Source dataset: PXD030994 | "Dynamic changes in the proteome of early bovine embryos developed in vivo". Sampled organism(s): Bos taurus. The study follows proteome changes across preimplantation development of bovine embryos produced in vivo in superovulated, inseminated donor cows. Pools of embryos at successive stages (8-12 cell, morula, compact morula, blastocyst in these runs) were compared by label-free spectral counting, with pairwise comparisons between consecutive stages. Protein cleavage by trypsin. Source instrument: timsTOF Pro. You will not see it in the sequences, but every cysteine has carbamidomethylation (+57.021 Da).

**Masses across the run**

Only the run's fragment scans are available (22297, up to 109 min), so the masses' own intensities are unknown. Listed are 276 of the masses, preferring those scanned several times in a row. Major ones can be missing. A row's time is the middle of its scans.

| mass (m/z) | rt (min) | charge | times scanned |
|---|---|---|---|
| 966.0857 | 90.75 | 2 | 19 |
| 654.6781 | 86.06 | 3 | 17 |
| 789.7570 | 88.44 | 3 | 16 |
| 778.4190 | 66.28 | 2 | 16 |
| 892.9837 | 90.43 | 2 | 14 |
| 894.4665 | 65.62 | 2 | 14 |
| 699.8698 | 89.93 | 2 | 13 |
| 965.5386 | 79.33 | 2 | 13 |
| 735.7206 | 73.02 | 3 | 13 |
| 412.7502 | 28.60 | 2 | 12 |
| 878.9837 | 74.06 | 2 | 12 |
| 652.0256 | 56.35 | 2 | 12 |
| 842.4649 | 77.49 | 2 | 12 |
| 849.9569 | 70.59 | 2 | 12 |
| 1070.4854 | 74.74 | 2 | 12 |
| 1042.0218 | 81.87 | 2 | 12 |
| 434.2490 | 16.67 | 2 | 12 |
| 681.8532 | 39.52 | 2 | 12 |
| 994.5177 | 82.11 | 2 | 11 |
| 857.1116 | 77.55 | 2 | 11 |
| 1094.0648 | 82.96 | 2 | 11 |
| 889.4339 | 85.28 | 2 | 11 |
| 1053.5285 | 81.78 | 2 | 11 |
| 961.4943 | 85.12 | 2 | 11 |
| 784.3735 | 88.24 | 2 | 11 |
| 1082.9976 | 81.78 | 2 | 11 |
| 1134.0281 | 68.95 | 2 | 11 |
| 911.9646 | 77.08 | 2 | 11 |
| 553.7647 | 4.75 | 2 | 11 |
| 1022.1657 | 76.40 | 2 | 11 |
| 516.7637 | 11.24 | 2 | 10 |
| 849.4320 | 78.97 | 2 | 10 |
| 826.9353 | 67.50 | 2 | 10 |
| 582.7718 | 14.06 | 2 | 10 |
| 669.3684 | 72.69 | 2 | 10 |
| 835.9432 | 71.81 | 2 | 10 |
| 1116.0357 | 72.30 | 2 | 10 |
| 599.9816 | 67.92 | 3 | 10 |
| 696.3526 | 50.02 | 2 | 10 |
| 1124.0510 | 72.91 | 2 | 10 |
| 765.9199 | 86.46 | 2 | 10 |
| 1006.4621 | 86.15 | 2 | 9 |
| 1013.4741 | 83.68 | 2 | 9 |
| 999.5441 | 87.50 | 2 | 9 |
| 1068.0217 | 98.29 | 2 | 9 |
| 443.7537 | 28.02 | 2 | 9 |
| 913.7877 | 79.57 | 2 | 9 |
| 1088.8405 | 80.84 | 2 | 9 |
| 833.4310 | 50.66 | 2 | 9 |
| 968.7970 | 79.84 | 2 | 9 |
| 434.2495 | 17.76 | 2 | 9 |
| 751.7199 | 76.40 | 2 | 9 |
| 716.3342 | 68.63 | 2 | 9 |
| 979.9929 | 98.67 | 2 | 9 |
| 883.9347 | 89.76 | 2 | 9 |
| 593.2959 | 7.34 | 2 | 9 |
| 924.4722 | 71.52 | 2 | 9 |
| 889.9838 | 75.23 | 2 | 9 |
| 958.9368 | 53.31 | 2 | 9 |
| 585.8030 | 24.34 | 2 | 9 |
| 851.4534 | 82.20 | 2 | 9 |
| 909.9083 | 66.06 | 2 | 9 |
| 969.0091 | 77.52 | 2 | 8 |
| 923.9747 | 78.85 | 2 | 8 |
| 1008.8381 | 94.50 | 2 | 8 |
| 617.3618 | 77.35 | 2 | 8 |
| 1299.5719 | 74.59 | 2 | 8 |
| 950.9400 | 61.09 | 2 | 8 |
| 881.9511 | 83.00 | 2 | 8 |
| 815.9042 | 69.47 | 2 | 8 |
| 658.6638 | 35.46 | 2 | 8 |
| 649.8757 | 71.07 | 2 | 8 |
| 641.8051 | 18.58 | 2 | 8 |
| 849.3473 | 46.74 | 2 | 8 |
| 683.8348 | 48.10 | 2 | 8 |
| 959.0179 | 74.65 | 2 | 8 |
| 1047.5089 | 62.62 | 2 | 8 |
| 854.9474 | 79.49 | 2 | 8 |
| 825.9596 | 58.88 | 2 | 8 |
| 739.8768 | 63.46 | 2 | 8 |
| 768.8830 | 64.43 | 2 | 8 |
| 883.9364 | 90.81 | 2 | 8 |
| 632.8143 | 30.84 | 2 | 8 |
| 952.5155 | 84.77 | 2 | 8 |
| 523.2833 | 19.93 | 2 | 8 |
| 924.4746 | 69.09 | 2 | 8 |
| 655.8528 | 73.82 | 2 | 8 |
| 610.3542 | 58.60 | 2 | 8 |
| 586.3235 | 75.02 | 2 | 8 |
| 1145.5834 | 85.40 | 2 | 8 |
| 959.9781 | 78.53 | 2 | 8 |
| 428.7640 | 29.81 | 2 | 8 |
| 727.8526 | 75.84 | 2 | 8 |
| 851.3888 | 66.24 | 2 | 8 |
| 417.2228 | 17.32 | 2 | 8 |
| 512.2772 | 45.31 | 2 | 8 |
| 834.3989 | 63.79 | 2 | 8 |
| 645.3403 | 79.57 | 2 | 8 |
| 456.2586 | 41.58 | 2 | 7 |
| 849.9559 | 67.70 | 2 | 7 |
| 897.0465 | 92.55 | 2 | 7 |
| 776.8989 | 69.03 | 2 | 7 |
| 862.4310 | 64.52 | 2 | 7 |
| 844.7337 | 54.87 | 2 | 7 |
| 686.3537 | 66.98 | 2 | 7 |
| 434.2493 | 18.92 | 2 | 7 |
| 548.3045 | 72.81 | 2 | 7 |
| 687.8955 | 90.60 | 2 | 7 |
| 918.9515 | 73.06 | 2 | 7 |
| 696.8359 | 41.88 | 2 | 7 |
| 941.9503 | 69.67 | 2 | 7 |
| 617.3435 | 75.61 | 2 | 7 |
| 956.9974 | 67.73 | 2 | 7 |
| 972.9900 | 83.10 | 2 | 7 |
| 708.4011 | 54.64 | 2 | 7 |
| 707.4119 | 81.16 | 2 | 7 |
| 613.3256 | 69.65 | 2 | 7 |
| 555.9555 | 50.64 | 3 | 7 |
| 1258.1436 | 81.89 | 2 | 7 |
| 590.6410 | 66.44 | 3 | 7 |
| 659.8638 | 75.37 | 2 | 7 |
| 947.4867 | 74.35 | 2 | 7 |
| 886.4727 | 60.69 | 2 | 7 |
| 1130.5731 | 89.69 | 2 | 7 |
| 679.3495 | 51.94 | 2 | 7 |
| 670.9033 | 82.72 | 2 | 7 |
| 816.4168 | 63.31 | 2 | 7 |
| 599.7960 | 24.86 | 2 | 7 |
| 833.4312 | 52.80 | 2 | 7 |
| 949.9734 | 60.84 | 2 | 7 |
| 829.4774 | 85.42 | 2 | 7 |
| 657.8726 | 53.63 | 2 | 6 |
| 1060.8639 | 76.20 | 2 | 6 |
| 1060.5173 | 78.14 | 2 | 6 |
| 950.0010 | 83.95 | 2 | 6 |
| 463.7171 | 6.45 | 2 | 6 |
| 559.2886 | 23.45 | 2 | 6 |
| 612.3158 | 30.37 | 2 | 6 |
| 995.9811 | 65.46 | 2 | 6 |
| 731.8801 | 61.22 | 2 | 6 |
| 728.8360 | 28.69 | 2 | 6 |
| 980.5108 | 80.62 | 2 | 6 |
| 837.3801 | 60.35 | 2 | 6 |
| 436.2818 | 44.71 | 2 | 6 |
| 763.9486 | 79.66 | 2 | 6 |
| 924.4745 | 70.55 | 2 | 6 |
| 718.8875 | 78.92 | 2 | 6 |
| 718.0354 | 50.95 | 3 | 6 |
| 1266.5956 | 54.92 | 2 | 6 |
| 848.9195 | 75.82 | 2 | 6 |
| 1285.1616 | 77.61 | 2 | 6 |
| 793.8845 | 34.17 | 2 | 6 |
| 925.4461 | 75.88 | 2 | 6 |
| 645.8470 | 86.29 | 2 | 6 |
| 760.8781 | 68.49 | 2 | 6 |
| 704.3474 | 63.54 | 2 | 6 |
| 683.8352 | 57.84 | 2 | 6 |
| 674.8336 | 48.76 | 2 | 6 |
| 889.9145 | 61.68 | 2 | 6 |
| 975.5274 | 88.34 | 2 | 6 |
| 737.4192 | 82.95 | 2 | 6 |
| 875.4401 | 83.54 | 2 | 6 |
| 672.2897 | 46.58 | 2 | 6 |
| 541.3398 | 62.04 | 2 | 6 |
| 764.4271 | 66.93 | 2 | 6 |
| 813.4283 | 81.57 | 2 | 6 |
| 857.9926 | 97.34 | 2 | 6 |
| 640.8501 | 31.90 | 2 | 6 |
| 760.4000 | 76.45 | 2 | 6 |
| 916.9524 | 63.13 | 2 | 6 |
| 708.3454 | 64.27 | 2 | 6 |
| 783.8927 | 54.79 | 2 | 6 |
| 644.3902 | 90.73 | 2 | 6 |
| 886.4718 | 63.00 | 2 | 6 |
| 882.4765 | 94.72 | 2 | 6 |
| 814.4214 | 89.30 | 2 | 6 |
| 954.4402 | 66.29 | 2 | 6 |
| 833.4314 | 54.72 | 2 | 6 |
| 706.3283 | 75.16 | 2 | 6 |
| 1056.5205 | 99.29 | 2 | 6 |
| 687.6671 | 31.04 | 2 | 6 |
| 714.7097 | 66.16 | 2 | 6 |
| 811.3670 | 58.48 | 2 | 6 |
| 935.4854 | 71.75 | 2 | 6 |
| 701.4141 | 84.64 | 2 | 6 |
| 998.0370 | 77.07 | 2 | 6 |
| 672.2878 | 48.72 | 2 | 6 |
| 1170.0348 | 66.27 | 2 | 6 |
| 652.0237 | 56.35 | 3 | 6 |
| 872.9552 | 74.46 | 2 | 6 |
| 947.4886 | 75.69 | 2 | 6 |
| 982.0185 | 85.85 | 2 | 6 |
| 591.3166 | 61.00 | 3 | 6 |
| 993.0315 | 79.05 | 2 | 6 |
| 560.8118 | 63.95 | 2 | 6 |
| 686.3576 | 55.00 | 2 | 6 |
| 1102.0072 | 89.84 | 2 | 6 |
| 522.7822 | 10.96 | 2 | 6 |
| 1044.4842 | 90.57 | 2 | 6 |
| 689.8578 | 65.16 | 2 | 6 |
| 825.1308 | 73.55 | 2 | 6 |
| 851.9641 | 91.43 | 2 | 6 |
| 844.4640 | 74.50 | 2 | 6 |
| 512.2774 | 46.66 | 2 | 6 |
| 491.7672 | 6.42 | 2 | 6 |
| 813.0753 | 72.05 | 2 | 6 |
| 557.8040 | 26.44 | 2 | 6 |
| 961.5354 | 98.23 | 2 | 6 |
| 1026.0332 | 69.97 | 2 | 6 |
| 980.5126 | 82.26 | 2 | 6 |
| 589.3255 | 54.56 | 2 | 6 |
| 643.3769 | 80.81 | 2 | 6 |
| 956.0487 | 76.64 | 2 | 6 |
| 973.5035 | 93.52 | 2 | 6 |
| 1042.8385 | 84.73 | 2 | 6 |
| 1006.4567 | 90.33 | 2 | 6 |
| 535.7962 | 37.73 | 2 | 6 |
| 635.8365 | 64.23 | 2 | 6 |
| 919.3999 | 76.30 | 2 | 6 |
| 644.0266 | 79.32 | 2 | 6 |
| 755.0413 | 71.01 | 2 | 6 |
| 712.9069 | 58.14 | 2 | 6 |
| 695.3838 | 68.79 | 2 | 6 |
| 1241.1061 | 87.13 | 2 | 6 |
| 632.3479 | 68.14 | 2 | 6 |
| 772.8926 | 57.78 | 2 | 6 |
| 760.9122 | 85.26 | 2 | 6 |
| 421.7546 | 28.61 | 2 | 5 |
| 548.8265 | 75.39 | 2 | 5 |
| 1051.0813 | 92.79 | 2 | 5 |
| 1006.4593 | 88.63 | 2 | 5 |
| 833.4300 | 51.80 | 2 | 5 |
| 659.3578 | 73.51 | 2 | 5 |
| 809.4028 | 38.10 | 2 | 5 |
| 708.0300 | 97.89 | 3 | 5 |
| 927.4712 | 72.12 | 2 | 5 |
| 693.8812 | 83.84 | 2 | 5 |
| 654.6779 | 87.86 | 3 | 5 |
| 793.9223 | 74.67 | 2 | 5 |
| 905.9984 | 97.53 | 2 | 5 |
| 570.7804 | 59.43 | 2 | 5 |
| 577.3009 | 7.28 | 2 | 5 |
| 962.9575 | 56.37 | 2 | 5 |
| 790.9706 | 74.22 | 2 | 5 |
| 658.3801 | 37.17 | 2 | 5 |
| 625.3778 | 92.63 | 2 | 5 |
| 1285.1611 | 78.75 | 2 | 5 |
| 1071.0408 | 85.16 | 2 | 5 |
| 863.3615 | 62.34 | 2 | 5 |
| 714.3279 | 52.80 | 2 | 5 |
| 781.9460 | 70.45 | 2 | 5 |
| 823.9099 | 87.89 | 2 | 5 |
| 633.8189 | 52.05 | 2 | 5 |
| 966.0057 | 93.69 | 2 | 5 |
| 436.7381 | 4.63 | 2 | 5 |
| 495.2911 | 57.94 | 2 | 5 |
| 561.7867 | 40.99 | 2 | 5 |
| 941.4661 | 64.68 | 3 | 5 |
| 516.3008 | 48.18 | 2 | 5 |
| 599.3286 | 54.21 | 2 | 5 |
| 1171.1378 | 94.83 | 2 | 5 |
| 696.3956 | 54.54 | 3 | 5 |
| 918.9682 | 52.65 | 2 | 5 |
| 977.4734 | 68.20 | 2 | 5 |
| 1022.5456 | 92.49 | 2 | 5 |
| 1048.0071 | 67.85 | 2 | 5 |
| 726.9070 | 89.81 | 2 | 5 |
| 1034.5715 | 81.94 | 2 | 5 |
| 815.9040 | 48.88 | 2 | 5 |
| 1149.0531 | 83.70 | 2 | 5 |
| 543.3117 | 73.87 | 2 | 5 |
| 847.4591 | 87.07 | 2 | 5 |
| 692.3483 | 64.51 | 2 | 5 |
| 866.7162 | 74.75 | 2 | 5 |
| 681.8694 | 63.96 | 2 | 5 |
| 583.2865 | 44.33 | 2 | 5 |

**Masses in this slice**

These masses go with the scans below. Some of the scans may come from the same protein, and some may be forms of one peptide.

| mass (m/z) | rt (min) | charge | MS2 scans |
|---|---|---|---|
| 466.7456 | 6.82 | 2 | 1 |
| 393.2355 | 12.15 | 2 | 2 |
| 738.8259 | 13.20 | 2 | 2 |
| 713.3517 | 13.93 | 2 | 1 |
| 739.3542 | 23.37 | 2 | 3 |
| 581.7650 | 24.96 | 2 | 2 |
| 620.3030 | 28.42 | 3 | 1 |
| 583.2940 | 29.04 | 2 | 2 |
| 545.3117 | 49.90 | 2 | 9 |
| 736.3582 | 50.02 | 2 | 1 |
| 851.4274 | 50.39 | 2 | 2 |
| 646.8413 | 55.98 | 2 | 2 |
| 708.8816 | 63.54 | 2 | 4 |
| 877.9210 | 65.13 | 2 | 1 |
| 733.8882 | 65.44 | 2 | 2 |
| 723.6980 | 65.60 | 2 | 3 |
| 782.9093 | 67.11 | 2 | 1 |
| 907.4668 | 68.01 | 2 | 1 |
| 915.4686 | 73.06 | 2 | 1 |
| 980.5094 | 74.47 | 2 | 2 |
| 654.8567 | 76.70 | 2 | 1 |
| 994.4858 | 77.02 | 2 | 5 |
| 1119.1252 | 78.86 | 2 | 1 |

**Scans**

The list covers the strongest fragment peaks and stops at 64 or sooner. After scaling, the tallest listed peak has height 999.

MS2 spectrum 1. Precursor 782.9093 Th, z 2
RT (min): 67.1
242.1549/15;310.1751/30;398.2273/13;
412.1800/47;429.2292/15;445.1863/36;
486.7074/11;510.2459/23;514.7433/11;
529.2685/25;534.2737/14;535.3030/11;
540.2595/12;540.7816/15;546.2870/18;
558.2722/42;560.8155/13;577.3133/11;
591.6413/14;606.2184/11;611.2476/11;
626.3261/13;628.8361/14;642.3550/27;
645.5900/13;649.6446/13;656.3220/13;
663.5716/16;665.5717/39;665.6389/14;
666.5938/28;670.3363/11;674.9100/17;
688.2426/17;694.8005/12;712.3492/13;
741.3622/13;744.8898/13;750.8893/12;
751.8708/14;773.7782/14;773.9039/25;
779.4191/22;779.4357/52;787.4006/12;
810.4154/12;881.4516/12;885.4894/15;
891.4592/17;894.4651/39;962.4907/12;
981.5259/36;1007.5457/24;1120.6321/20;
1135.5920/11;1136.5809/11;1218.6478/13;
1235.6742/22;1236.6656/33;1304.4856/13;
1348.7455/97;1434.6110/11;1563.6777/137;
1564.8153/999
Likeliest peptide: SEIDLLDIRAEYK, almost certain, 99%
Source protein: Annexin A11 (ANXA11, P27214)
Peaks accounted for: 310.1751 y2, 510.2459 y4, 779.4357 y6, 894.4651 y7, 1007.5457 y8, 1120.6321 y9, 560.8155 y9²⁺, 1235.6742 y10, 1348.7455 y11, 445.1863 b4, 558.2722 b5, 1218.6478 y10-NH3, 540.2595 b5-H2O, 881.4516 b8-H2O, 773.9039 prec-H2O²⁺, 1564.8153 prec

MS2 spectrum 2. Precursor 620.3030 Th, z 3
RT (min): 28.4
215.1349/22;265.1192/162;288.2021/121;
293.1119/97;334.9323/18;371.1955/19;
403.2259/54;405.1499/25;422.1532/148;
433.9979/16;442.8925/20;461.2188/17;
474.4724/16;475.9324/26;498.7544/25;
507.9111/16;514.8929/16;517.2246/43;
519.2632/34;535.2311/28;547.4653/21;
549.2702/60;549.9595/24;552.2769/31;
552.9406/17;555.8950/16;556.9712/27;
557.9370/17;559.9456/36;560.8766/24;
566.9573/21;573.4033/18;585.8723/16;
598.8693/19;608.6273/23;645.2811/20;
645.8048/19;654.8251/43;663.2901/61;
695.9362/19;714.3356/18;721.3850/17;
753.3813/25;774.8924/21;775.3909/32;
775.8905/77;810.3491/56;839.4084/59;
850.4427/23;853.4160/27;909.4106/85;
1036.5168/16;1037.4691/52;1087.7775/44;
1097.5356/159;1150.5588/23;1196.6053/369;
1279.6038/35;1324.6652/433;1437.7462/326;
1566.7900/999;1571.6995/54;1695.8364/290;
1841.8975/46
Likeliest peptide: YEELQVTAGRHGDDLR, almost certain, 99%
Source protein: Keratin, type II cytoskeletal 6A (KRT6A, P02538, Homo sapiens) (or a close relative), a common contaminant
Peaks accounted for: 288.2021 y2, 403.2259 y3, 498.7544 y9²⁺, 1097.5356 y10, 549.2702 y10²⁺, 1196.6053 y11, 1324.6652 y12, 1437.7462 y13, 1566.7900 y14, 1695.8364 y15, 293.1119 b2, 422.1532 b3, 535.2311 b4, 663.2901 b5, 1571.6995 b14, 774.8924 y14-H2O²⁺, 775.3909 y14-NH3²⁺, 839.4084 y15-H2O²⁺, 517.2246 b4-H2O, 645.2811 b5-H2O, 265.1192 a2

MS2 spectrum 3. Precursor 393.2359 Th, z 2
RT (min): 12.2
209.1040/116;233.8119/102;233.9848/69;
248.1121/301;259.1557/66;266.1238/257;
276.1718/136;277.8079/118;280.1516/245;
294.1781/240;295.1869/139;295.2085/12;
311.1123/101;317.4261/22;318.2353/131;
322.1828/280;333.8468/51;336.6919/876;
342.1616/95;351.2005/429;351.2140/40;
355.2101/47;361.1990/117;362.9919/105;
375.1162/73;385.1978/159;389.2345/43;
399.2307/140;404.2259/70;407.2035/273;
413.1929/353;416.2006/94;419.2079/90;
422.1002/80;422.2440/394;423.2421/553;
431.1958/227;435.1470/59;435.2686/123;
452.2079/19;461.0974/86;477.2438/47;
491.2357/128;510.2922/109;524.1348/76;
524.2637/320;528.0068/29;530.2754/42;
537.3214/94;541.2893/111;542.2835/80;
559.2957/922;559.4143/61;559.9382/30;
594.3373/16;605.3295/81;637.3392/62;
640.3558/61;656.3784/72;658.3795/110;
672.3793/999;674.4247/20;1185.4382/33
Likeliest peptide: LLHAGFK, highly likely, 95%
Source protein: Prothrombin (F2, P00735)
Peaks accounted for: 294.1781 y2, 351.2005 y3, 559.2957 y5, 280.1516 y5²⁺, 672.3793 y6, 336.6919 y6²⁺, 435.2686 b4, 404.2259 y4-H2O, 209.1040 internal-HA, 266.1238 internal-HAG, 322.1828 internal-LHA, 413.1929 internal-HAGF

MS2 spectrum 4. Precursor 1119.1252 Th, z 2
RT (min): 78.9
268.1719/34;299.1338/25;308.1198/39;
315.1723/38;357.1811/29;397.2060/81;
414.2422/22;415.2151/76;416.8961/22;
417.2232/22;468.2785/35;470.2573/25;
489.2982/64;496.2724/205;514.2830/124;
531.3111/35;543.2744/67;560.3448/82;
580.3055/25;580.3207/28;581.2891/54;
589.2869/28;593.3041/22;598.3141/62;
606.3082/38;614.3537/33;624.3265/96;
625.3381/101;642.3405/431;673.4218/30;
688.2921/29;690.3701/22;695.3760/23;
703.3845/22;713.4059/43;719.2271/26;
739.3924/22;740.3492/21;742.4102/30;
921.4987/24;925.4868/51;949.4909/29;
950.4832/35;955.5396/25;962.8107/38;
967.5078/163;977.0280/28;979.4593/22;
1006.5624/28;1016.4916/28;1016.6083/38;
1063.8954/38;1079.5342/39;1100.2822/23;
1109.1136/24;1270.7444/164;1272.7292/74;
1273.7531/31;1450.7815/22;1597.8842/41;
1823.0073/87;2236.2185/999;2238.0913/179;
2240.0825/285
Likeliest peptide: VEVSVQPEVPASTQLLATIQK, highly likely, 90%
Source protein: Nucleolar protein 11 (NOL11, Q3MHH2)
Peaks accounted for: 489.2982 y4, 560.3448 y5, 673.4218 y6, 1270.7444 y12, 1823.0073 y17, 955.5396 y18²⁺, 415.2151 b4, 514.2830 b5, 642.3405 b6, 739.3924 b7, 967.5078 b9, 397.2060 b4-H2O, 496.2724 b5-H2O, 624.3265 b6-H2O, 949.4909 b9-H2O, 950.4832 b9-NH3, 581.2891 internal-PEVPAS, 598.3141 internal-PASTQL

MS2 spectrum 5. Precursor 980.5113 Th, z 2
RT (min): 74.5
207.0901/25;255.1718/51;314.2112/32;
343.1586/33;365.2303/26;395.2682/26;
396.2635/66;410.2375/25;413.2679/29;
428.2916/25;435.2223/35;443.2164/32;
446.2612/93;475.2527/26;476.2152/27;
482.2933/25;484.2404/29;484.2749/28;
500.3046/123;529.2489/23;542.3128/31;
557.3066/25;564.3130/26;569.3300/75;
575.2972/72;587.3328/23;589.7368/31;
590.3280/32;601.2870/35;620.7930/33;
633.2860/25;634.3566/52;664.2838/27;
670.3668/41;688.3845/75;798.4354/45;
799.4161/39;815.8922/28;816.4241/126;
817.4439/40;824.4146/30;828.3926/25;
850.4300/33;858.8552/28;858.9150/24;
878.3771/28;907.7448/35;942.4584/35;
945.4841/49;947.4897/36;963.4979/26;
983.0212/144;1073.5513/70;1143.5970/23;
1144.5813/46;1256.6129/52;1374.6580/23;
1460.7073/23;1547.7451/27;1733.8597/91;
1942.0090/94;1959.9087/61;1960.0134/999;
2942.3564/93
Likeliest peptide: ILSVSSTQAQQELEDLAK, almost certain, 99%
Source protein: Sialate O-acetylesterase (SIAE, F1N0F2)
Peaks accounted for: 446.2612 y4, 575.2972 y5, 817.4439 y7, 945.4841 y8, 1073.5513 y9, 1144.5813 y10, 1460.7073 y13, 1547.7451 y14, 1733.8597 y16, 314.2112 b3, 413.2679 b4, 500.3046 b5, 587.3328 b6, 688.3845 b7, 1143.5970 b11, 858.9150 y16-NH3²⁺, 395.2682 b4-H2O, 482.2933 b5-H2O, 569.3300 b6-H2O, 670.3668 b7-H2O, 798.4354 b8-H2O, 799.4161 b8-NH3, 1960.0134 prec

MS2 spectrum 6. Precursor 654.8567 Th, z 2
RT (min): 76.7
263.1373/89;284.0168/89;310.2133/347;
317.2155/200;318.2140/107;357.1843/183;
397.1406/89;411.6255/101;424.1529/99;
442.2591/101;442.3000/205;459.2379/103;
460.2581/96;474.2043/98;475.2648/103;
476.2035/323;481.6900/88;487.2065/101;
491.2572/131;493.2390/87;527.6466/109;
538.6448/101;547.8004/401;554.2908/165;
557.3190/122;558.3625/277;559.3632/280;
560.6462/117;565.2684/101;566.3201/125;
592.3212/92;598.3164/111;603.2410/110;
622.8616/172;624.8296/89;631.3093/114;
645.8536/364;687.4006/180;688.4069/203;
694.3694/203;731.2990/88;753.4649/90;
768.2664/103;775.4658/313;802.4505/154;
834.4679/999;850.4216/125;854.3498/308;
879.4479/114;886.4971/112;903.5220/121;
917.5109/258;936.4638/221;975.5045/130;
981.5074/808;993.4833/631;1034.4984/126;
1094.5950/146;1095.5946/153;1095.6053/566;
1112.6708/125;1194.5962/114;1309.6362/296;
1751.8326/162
Likeliest peptide: LTLM[Oxidation]FEIQGLK, highly likely, 90%
Source protein: GRIP and coiled-coil domain containing 2 (GCC2, E1BB16)
Peaks accounted for: 317.2155 y3, 558.3625 y5, 687.4006 y6, 834.4679 y7, 981.5074 y8, 491.2572 y8²⁺, 1094.5950 y9, 547.8004 y9²⁺, 598.3164 y10²⁺, 475.2648 b4, 917.5109 y8-CH4SO, 566.3201 y10-CH4SO²⁺, 310.2133 b3-H2O, 975.5045 b8-NH3, 622.8616 prec-CH4SO²⁺, 645.8536 prec-H2O²⁺, 424.1529 internal-M[Oxidation]FE, 1095.5946 y9 iso1

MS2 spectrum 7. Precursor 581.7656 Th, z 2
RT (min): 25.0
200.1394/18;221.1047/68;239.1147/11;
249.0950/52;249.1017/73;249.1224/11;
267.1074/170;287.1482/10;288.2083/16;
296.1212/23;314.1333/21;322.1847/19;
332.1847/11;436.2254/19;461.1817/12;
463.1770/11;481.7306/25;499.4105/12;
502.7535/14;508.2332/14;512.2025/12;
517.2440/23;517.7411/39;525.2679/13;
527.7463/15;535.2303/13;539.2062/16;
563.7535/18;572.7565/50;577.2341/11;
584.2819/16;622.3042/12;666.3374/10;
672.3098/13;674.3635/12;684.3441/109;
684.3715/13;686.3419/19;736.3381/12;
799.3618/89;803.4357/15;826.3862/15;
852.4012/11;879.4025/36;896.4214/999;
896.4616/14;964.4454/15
Likeliest peptide: EHPDTFNFR, almost certain, 99%
Source protein: Prostaglandin F2 receptor negative regulator (PTGFRN, F1MT41)
Peaks accounted for: 322.1847 y2, 436.2254 y3, 684.3441 y5, 799.3618 y6, 896.4214 y7, 517.2440 y8²⁺, 267.1074 b2, 666.3374 y5-H2O, 879.4025 y7-NH3, 508.2332 y8-H2O²⁺, 249.0950 b2-H2O, 461.1817 b4-H2O, 239.1147 a2, 572.7565 prec-H2O²⁺, 249.1224 internal-TF, 296.1212 internal-PDT-H2O, 314.1333 internal-PDT

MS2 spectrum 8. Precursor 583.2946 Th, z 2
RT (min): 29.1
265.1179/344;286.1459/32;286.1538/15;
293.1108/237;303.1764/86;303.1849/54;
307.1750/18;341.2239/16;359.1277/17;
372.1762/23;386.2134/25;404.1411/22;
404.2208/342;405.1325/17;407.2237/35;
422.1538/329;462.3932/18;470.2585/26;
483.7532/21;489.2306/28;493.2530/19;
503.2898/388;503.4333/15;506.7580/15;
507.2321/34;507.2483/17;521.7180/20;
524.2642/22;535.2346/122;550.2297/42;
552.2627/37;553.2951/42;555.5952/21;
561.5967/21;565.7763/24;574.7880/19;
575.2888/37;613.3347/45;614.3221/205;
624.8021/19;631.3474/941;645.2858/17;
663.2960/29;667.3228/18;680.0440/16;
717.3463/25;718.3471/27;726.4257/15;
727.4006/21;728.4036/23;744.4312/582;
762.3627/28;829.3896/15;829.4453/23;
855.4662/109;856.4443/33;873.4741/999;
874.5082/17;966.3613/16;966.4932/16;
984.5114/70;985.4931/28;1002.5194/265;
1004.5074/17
Against scan 2, this peptide measures about 693.31 Da lighter. Recurring here: that scan's b2, b3, b4 and b5. Shifted by that mass: that scan's y10 to 404.2208 (y4 here), y11 to 503.2898 (y5 here), y12 to 631.3474 (y6 here), y13 to 744.4312 (y7 here), y14 to 873.4741 (y8 here).
Likeliest peptide: YEELQVTAGR, almost certain, 99%
Source protein: Keratin, type II cytoskeletal 6A (KRT6A, P02538, Homo sapiens) (or a close relative), a common contaminant
Peaks accounted for: 303.1764 y3, 404.2208 y4, 503.2898 y5, 631.3474 y6, 744.4312 y7, 873.4741 y8, 1002.5194 y9, 293.1108 b2, 422.1538 b3, 535.2346 b4, 663.2960 b5, 762.3627 b6, 286.1538 y3-NH3, 386.2134 y4-H2O, 613.3347 y6-H2O, 614.3221 y6-NH3, 307.1750 y6-H2O²⁺, 726.4257 y7-H2O, 727.4006 y7-NH3, 855.4662 y8-H2O, 856.4443 y8-NH3, 984.5114 y9-H2O, 985.4931 y9-NH3, 493.2530 y9-NH3²⁺, 404.1411 b3-H2O, 645.2858 b5-H2O, 265.1179 a2, 372.1762 internal-EEL, 470.2585 internal-ELQV

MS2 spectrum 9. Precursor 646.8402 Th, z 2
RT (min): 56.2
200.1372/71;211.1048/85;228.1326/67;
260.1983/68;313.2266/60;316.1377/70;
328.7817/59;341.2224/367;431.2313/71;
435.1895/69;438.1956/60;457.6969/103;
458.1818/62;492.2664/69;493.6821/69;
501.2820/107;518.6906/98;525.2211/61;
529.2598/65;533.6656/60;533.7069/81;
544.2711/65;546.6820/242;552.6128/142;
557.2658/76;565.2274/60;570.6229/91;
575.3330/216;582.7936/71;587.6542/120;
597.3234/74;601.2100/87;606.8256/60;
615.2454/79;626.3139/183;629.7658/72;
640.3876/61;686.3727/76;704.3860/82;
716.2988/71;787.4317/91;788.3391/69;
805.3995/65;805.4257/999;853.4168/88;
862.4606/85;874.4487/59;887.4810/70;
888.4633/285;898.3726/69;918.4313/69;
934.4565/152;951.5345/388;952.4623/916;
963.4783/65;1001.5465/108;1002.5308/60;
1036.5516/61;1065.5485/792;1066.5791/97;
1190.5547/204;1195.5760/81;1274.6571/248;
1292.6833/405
Likeliest peptide: LNLM[Oxidation]TEVSELK, almost certain, 99%
Source protein: PPFIA binding protein 2 (PPFIBP2, F1N311)
Peaks accounted for: 260.1983 y2, 575.3330 y5, 704.3860 y6, 805.4257 y7, 952.4623 y8, 1065.5485 y9, 228.1326 b2, 341.2224 b3, 686.3727 y6-H2O, 787.4317 y7-H2O, 888.4633 y8-CH4SO, 934.4565 y8-H2O, 1001.5465 y9-CH4SO, 211.1048 b2-NH3, 200.1372 a2, 313.2266 a3

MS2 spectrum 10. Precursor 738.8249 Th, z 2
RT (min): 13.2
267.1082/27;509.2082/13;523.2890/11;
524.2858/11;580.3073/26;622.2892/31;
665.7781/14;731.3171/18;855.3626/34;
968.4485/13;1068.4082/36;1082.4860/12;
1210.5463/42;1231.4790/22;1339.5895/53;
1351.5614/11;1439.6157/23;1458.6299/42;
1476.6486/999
Likeliest peptide: HEQNIDCGGGYVK, almost certain, 99%
Source protein: Calreticulin (CALR, P52193)
Peaks accounted for: 523.2890 y5, 580.3073 y6, 855.3626 y8, 968.4485 y9, 1082.4860 y10, 1210.5463 y11, 1339.5895 y12, 267.1082 b2, 509.2082 b4, 622.2892 b5, 1068.4082 b10, 1231.4790 b11, 665.7781 b12²⁺, 1476.6486 prec

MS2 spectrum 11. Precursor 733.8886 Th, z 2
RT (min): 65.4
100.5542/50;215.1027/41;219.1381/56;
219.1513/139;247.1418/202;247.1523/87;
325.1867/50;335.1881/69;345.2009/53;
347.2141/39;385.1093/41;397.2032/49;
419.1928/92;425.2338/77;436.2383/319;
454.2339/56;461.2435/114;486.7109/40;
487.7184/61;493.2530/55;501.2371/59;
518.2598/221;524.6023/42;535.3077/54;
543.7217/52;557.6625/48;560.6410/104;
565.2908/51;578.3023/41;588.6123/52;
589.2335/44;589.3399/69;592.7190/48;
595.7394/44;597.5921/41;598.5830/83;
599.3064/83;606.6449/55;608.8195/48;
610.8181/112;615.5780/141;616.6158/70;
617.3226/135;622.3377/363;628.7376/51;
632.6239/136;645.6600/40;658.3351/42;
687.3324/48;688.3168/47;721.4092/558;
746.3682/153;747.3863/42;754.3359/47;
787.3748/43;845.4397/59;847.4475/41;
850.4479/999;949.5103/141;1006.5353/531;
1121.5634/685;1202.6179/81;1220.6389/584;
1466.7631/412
Likeliest peptide: FVVDGVEVSVTTSK, almost certain, 99%
Source protein: non-specific serine/threonine protein kinase (SLK, G3X696)
Peaks accounted for: 335.1881 y3, 436.2383 y4, 535.3077 y5, 622.3377 y6, 721.4092 y7, 850.4479 y8, 949.5103 y9, 1006.5353 y10, 1121.5634 y11, 1220.6389 y12, 610.8181 y12²⁺, 247.1418 b2, 461.2435 b4, 518.2598 b5, 617.3226 b6, 746.3682 b7, 845.4397 b8, 1202.6179 y12-H2O, 219.1513 a2, 1466.7631 prec, 215.1027 internal-VD

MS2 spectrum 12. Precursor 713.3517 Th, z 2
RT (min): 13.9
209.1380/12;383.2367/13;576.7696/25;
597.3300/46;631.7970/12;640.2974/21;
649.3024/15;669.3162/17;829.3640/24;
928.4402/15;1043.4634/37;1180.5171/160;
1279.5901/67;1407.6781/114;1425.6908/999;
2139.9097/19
Likeliest peptide: AELDREDVDHVK, highly likely, 90%
Source protein: Cadherin-1 (CDH1, Q6R8F2)
Peaks accounted for: 383.2367 y3, 597.3300 y5, 829.3640 b7, 928.4402 b8, 1043.4634 b9, 1180.5171 b10, 1279.5901 b11, 640.2974 b11²⁺, 669.3162 y11-NH3²⁺, 631.7970 b11-NH3²⁺, 1425.6908 prec

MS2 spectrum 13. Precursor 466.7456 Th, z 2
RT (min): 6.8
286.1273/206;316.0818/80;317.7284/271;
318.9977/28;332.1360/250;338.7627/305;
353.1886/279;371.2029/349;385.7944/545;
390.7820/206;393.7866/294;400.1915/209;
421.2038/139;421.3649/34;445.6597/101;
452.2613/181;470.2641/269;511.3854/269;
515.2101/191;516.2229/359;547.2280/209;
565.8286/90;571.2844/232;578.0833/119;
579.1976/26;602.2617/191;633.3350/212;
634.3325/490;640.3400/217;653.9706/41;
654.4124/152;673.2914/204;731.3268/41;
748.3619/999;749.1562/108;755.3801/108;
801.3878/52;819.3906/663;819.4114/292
Likeliest peptide: LADYVHSK, almost certain, 99%
Source protein: Alpha-galactosidase (GLA, E1B725)
Peaks accounted for: 371.2029 y3, 633.3350 y5, 748.3619 y6, 819.3906 y7, 353.1886 y3-H2O, 452.2613 y4-H2O, 731.3268 y6-NH3, 801.3878 y7-H2O

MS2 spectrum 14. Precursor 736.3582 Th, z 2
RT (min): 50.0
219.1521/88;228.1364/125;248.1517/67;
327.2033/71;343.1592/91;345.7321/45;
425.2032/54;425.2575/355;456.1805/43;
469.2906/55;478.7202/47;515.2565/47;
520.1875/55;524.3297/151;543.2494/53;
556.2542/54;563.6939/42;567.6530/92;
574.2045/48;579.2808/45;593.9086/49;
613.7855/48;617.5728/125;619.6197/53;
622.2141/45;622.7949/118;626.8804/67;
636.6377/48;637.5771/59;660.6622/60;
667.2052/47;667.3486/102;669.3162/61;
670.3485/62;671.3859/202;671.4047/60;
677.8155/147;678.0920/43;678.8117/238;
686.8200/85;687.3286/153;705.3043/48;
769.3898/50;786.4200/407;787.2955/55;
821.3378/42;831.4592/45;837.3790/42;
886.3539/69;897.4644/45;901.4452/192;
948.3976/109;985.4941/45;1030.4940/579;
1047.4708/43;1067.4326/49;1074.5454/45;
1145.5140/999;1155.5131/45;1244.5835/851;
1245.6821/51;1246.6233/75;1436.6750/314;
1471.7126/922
Likeliest peptide: VQVDEDDFVHIR, almost certain, 99%
Source protein: Cystatin domain-containing protein (LOC514170, A0AAA9SFS1) (or a close relative)
Peaks accounted for: 425.2575 y3, 524.3297 y4, 671.4047 y5, 786.4200 y6, 901.4452 y7, 1030.4940 y8, 1145.5140 y9, 1244.5835 y10, 622.7949 y10²⁺, 686.8200 y11²⁺, 228.1364 b2, 327.2033 b3, 948.3976 b8, 1047.4708 b9, 769.3898 y6-NH3, 613.7855 y10-H2O²⁺, 677.8155 y11-H2O²⁺, 425.2032 b4-NH3, 1471.7126 prec, 343.1592 internal-QVD

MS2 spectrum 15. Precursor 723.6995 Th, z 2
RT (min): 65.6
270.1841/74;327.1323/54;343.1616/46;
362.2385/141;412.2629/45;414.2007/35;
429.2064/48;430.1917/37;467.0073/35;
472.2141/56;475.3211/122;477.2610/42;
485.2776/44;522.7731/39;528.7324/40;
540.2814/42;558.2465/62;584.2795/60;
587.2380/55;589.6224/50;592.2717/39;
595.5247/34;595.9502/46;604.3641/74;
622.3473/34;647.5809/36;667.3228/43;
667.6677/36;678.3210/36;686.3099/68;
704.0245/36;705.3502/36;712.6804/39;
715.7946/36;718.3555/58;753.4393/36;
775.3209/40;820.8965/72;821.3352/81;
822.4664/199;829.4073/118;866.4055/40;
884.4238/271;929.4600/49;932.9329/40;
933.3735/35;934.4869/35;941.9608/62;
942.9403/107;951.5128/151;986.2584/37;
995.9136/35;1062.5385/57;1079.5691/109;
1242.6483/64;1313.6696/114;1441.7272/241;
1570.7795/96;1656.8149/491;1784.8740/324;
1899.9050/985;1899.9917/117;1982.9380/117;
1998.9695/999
Likeliest peptide: no confident match

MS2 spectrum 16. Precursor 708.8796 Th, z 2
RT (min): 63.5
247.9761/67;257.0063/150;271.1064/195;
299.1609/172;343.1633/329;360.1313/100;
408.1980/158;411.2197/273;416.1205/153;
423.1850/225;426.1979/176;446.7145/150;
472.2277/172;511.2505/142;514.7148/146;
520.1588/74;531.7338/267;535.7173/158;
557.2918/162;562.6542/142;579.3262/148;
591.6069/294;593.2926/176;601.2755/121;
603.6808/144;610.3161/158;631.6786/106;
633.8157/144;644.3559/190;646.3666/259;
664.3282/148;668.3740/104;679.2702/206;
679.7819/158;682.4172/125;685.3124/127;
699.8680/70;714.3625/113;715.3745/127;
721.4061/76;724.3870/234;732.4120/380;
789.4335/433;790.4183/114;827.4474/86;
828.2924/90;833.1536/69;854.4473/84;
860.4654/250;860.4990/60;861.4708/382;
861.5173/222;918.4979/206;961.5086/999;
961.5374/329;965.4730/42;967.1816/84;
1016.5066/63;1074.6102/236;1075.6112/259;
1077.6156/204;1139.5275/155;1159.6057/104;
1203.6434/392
Likeliest peptide: VNELTAGLEETLK, almost certain, 99%
Source protein: GRIP and coiled-coil domain containing 2 (GCC2, E1BB16)
Peaks accounted for: 732.4120 y6, 789.4335 y7, 860.4654 y8, 961.5086 y9, 1074.6102 y10, 1203.6434 y11, 343.1633 b3, 557.2918 b5, 715.3745 y6-NH3, 610.3161 b6-H2O, 699.8680 prec-H2O²⁺, 1075.6112 y10 iso1

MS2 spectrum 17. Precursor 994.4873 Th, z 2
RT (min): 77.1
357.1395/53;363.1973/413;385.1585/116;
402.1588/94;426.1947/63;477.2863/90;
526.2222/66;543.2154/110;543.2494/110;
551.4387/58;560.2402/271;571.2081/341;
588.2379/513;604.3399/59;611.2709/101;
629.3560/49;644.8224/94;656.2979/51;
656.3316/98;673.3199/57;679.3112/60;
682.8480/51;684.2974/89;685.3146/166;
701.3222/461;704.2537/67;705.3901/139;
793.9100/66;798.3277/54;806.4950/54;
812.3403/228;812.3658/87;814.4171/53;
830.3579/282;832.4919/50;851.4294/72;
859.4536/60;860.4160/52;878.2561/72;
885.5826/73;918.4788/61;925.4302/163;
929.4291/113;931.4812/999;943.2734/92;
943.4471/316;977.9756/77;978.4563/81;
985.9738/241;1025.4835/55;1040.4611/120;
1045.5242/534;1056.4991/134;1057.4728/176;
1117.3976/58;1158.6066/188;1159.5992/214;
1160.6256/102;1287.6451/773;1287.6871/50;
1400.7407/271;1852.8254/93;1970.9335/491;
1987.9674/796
Likeliest peptide: DTANWLEINPETGAISTR, almost certain, 99%
Source protein: Cadherin-1 (CDH1, Q6R8F2)
Peaks accounted for: 363.1973 y3, 604.3399 y6, 705.3901 y7, 931.4812 y9, 1045.5242 y10, 1158.6066 y11, 1287.6451 y12, 1400.7407 y13, 793.9100 y14²⁺, 402.1588 b4, 588.2379 b5, 701.3222 b6, 830.3579 b7, 943.4471 b8, 571.2081 b5-NH3, 684.2974 b6-NH3, 925.4302 b8-H2O, 1040.4611 b9-NH3, 560.2402 a5, 985.9738 prec-NH3²⁺, 1987.9674 prec

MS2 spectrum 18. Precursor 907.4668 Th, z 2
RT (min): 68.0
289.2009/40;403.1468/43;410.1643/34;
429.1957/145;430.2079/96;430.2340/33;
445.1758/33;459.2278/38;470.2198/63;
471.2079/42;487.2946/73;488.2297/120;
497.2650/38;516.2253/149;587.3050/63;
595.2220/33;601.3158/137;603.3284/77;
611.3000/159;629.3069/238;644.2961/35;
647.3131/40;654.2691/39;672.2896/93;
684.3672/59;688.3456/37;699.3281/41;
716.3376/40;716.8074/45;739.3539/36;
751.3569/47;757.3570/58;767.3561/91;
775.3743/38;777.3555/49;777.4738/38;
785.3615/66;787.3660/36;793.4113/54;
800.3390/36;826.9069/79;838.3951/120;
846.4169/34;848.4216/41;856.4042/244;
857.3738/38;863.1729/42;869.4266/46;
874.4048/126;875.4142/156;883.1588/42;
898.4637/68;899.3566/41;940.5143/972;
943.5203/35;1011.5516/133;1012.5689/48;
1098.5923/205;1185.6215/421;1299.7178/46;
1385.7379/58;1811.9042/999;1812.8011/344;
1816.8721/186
Likeliest peptide: LDAESLSSAPQLDQALR, almost certain, 99%
Source protein: Epithelial splicing regulatory protein 1 (ESRP1, F1MVN3)
Peaks accounted for: 487.2946 y4, 940.5143 y8, 1011.5516 y9, 1098.5923 y10, 1185.6215 y11, 1385.7379 y13, 793.4113 y15²⁺, 429.1957 b4, 516.2253 b5, 629.3069 b6, 716.3376 b7, 874.4048 b9, 497.2650 y9-H2O²⁺, 684.3672 y13-H2O²⁺, 611.3000 b6-H2O, 785.3615 b8-H2O, 856.4042 b9-H2O, 488.2297 a5, 601.3158 a6, 688.3456 a7, 846.4169 a9, 898.4637 prec-H2O²⁺

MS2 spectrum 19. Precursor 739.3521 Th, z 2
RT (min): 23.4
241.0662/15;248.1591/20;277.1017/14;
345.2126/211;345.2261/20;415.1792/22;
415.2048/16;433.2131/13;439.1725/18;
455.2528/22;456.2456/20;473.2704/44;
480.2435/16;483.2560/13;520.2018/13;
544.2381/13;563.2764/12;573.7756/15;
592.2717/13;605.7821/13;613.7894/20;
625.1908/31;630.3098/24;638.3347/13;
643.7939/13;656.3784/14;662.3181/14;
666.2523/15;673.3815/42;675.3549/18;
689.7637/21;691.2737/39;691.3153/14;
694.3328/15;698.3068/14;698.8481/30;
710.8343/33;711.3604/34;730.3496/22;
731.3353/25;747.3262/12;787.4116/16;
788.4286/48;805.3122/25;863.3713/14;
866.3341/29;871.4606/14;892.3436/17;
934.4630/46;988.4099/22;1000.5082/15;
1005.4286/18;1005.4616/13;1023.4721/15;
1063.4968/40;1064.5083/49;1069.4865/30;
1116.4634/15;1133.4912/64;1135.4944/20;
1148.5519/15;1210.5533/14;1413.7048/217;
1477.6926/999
Likeliest peptide: GPIM[Oxidation]EM[Oxidation]NSIQPTK, almost certain, 99%
Source protein: Solute carrier family 2, facilitated glucose transporter member 3 (SLC2A3, P58352)
Peaks accounted for: 248.1591 y2, 345.2126 y3, 473.2704 y4, 673.3815 y6, 787.4116 y7, 934.4630 y8, 1063.4968 y9, 1210.5533 y10, 605.7821 y10²⁺, 662.3181 y11²⁺, 710.8343 y12²⁺, 415.2048 b4, 544.2381 b5, 691.2737 b6, 805.3122 b7, 892.3436 b8, 1005.4286 b9, 1133.4912 b10, 455.2528 y4-H2O, 456.2456 y4-NH3, 573.7756 y10-CH4SO²⁺, 480.2435 b5-CH4SO, 988.4099 b9-NH3, 1069.4865 b10-CH4SO, 1116.4634 b10-NH3, 730.3496 prec-H2O²⁺, 1477.6926 prec, 1064.5083 y9 iso1

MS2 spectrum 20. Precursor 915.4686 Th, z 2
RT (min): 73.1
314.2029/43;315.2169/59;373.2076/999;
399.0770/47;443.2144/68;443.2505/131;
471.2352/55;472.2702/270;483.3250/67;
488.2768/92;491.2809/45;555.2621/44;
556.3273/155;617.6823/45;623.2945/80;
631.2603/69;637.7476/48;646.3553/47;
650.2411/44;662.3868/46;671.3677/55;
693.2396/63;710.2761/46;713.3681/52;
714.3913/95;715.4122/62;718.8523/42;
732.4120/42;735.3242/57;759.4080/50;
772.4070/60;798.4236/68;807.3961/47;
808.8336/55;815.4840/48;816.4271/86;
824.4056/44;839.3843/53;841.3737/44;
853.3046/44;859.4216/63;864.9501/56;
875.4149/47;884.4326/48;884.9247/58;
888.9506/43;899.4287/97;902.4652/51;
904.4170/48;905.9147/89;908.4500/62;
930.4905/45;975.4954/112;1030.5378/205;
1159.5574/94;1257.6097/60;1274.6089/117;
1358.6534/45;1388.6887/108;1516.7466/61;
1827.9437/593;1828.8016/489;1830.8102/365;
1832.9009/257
Likeliest peptide: SLLELDETSQELVPEK, almost certain, 99%
Source protein: Discs, large (Drosophila) homolog-associated protein 5 (DLGAP5, Q08DQ9)
Peaks accounted for: 373.2076 y3, 472.2702 y4, 714.3913 y6, 1030.5378 y9, 1274.6089 y11, 1516.7466 y13, 314.2029 b3, 443.2505 b4, 556.3273 b5, 671.3677 b6, 1358.6534 b12

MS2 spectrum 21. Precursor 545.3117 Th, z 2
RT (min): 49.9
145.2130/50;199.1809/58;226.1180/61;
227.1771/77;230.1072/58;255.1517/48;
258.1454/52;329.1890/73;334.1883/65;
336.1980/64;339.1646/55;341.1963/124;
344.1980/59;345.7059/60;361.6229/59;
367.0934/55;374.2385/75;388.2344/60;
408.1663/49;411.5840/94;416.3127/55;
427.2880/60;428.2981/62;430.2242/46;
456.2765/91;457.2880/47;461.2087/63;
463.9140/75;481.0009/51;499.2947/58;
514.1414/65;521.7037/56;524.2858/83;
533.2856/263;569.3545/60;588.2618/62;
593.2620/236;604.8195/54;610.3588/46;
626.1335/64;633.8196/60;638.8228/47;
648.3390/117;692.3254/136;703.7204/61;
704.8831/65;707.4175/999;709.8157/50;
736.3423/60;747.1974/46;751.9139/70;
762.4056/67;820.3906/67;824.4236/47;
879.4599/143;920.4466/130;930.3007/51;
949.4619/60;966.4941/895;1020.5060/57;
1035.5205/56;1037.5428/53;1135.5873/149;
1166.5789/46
Likeliest peptide: none found

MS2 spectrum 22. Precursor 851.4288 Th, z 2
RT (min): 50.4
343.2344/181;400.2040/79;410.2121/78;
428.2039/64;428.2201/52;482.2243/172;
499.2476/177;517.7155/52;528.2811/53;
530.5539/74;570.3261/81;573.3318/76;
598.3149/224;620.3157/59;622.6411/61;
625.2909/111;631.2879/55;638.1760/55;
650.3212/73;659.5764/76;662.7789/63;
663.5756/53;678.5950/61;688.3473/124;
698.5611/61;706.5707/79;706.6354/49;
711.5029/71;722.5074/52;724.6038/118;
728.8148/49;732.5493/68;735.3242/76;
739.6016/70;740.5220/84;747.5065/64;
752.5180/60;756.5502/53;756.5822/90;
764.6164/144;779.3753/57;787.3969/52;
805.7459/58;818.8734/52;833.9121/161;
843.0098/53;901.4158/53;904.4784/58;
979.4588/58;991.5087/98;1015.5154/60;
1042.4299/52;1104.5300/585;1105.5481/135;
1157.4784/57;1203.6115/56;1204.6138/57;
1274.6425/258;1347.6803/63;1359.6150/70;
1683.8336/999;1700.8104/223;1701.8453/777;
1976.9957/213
Likeliest peptide: QVEAAVDSTLDETPVK, almost certain, 99%
Source protein: PIN2 (TERF1) interacting telomerase inhibitor 1 (PINX1, Q3T0T3)
Peaks accounted for: 343.2344 y3, 573.3318 y5, 688.3473 y6, 1104.5300 y10, 1203.6115 y11, 1274.6425 y12, 787.3969 y15²⁺, 428.2201 b4, 499.2476 b5, 598.3149 b6, 901.4158 b9, 1359.6150 b13, 482.2243 b5-NH3, 1701.8453 prec, 1204.6138 y11 iso1

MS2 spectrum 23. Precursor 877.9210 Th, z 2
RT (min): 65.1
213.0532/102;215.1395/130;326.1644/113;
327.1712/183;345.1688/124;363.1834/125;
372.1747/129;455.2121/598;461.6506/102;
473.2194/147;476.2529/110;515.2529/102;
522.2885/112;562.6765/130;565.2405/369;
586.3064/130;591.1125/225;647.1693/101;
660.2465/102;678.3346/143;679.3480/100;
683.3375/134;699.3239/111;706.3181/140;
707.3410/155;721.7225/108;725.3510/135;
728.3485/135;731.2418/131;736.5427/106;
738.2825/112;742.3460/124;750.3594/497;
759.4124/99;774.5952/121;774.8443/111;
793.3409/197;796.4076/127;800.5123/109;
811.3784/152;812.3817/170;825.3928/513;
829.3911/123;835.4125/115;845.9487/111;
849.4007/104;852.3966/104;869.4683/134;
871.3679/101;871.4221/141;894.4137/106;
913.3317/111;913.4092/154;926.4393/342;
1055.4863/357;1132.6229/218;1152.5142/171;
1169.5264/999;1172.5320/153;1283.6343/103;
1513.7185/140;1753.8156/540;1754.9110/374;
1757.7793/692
Likeliest peptide: EITELNETFLSDSEK, almost certain, 99%
Source protein: GRIP and coiled-coil domain containing 2 (GCC2, E1BB16)
Peaks accounted for: 363.1834 y3, 565.2405 y5, 678.3346 y6, 825.3928 y7, 926.4393 y8, 1055.4863 y9, 1169.5264 y10, 706.3181 y12²⁺, 473.2194 b4, 586.3064 b5, 829.3911 b7, 345.1688 y3-H2O, 1152.5142 y10-NH3, 326.1644 b3-H2O, 455.2121 b4-H2O, 811.3784 b7-H2O, 913.4092 b8-NH3, 215.1395 a2

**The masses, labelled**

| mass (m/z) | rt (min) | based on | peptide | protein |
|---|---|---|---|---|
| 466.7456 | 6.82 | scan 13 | LADYVHSK | GLA |
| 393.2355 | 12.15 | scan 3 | LLHAGFK | F2 |
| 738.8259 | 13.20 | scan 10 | HEQNIDCGGGYVK | CALR |
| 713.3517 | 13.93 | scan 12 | AELDREDVDHVK | CDH1 |
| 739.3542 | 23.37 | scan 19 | GPIM[Oxidation]EM[Oxidation]NSIQPTK | SLC2A3 |
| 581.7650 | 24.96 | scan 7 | EHPDTFNFR | PTGFRN |
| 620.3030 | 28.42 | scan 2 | YEELQVTAGRHGDDLR | KRT6A of Homo sapiens (or a close relative), a contaminant |
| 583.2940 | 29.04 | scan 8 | YEELQVTAGR | KRT6A of Homo sapiens (or a close relative), a contaminant |
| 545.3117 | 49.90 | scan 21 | no label | - |
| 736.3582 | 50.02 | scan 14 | VQVDEDDFVHIR | Cystatin domain-containing protein (A0AAA9SFS1) (or a close relative) |
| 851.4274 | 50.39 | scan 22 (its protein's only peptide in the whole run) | QVEAAVDSTLDETPVK | PINX1 (rests on one peptide) |
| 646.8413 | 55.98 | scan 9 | LNLM[Oxidation]TEVSELK | PPFIBP2 |
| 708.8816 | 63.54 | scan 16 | VNELTAGLEETLK | GCC2 |
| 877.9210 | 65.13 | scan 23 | EITELNETFLSDSEK | GCC2 |
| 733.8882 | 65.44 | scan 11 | FVVDGVEVSVTTSK | SLK |
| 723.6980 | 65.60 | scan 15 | no label | - |
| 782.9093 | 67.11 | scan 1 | SEIDLLDIRAEYK | ANXA11 |
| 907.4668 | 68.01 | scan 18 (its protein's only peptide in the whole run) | LDAESLSSAPQLDQALR | ESRP1 (rests on one peptide) |
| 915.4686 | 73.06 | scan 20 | SLLELDETSQELVPEK | DLGAP5 |
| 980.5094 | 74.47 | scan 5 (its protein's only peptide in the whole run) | ILSVSSTQAQQELEDLAK | SIAE (rests on one peptide) |
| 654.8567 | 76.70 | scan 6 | LTLM[Oxidation]FEIQGLK | GCC2 |
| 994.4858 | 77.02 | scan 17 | DTANWLEINPETGAISTR | CDH1 |
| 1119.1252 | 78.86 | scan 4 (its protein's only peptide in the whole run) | VEVSVQPEVPASTQLLATIQK | NOL11 (rests on one peptide) |

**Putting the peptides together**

- Scans 2 and 8: 2 peptides of Keratin, type II cytoskeletal 6A (KRT6A, P02538, Homo sapiens), a common contaminant. These scans cover residues 360-375 of its 564 residues.
- Scans 6, 16 and 23: 3 peptides of GRIP and coiled-coil domain containing 2 (GCC2, E1BB16). These scans cover residues 433-447, 450-460 and 642-654 of its 1684 residues.
- Scans 12 and 17: 2 peptides of Cadherin-1 (CDH1, Q6R8F2). These scans cover residues 528-557 of its 882 residues.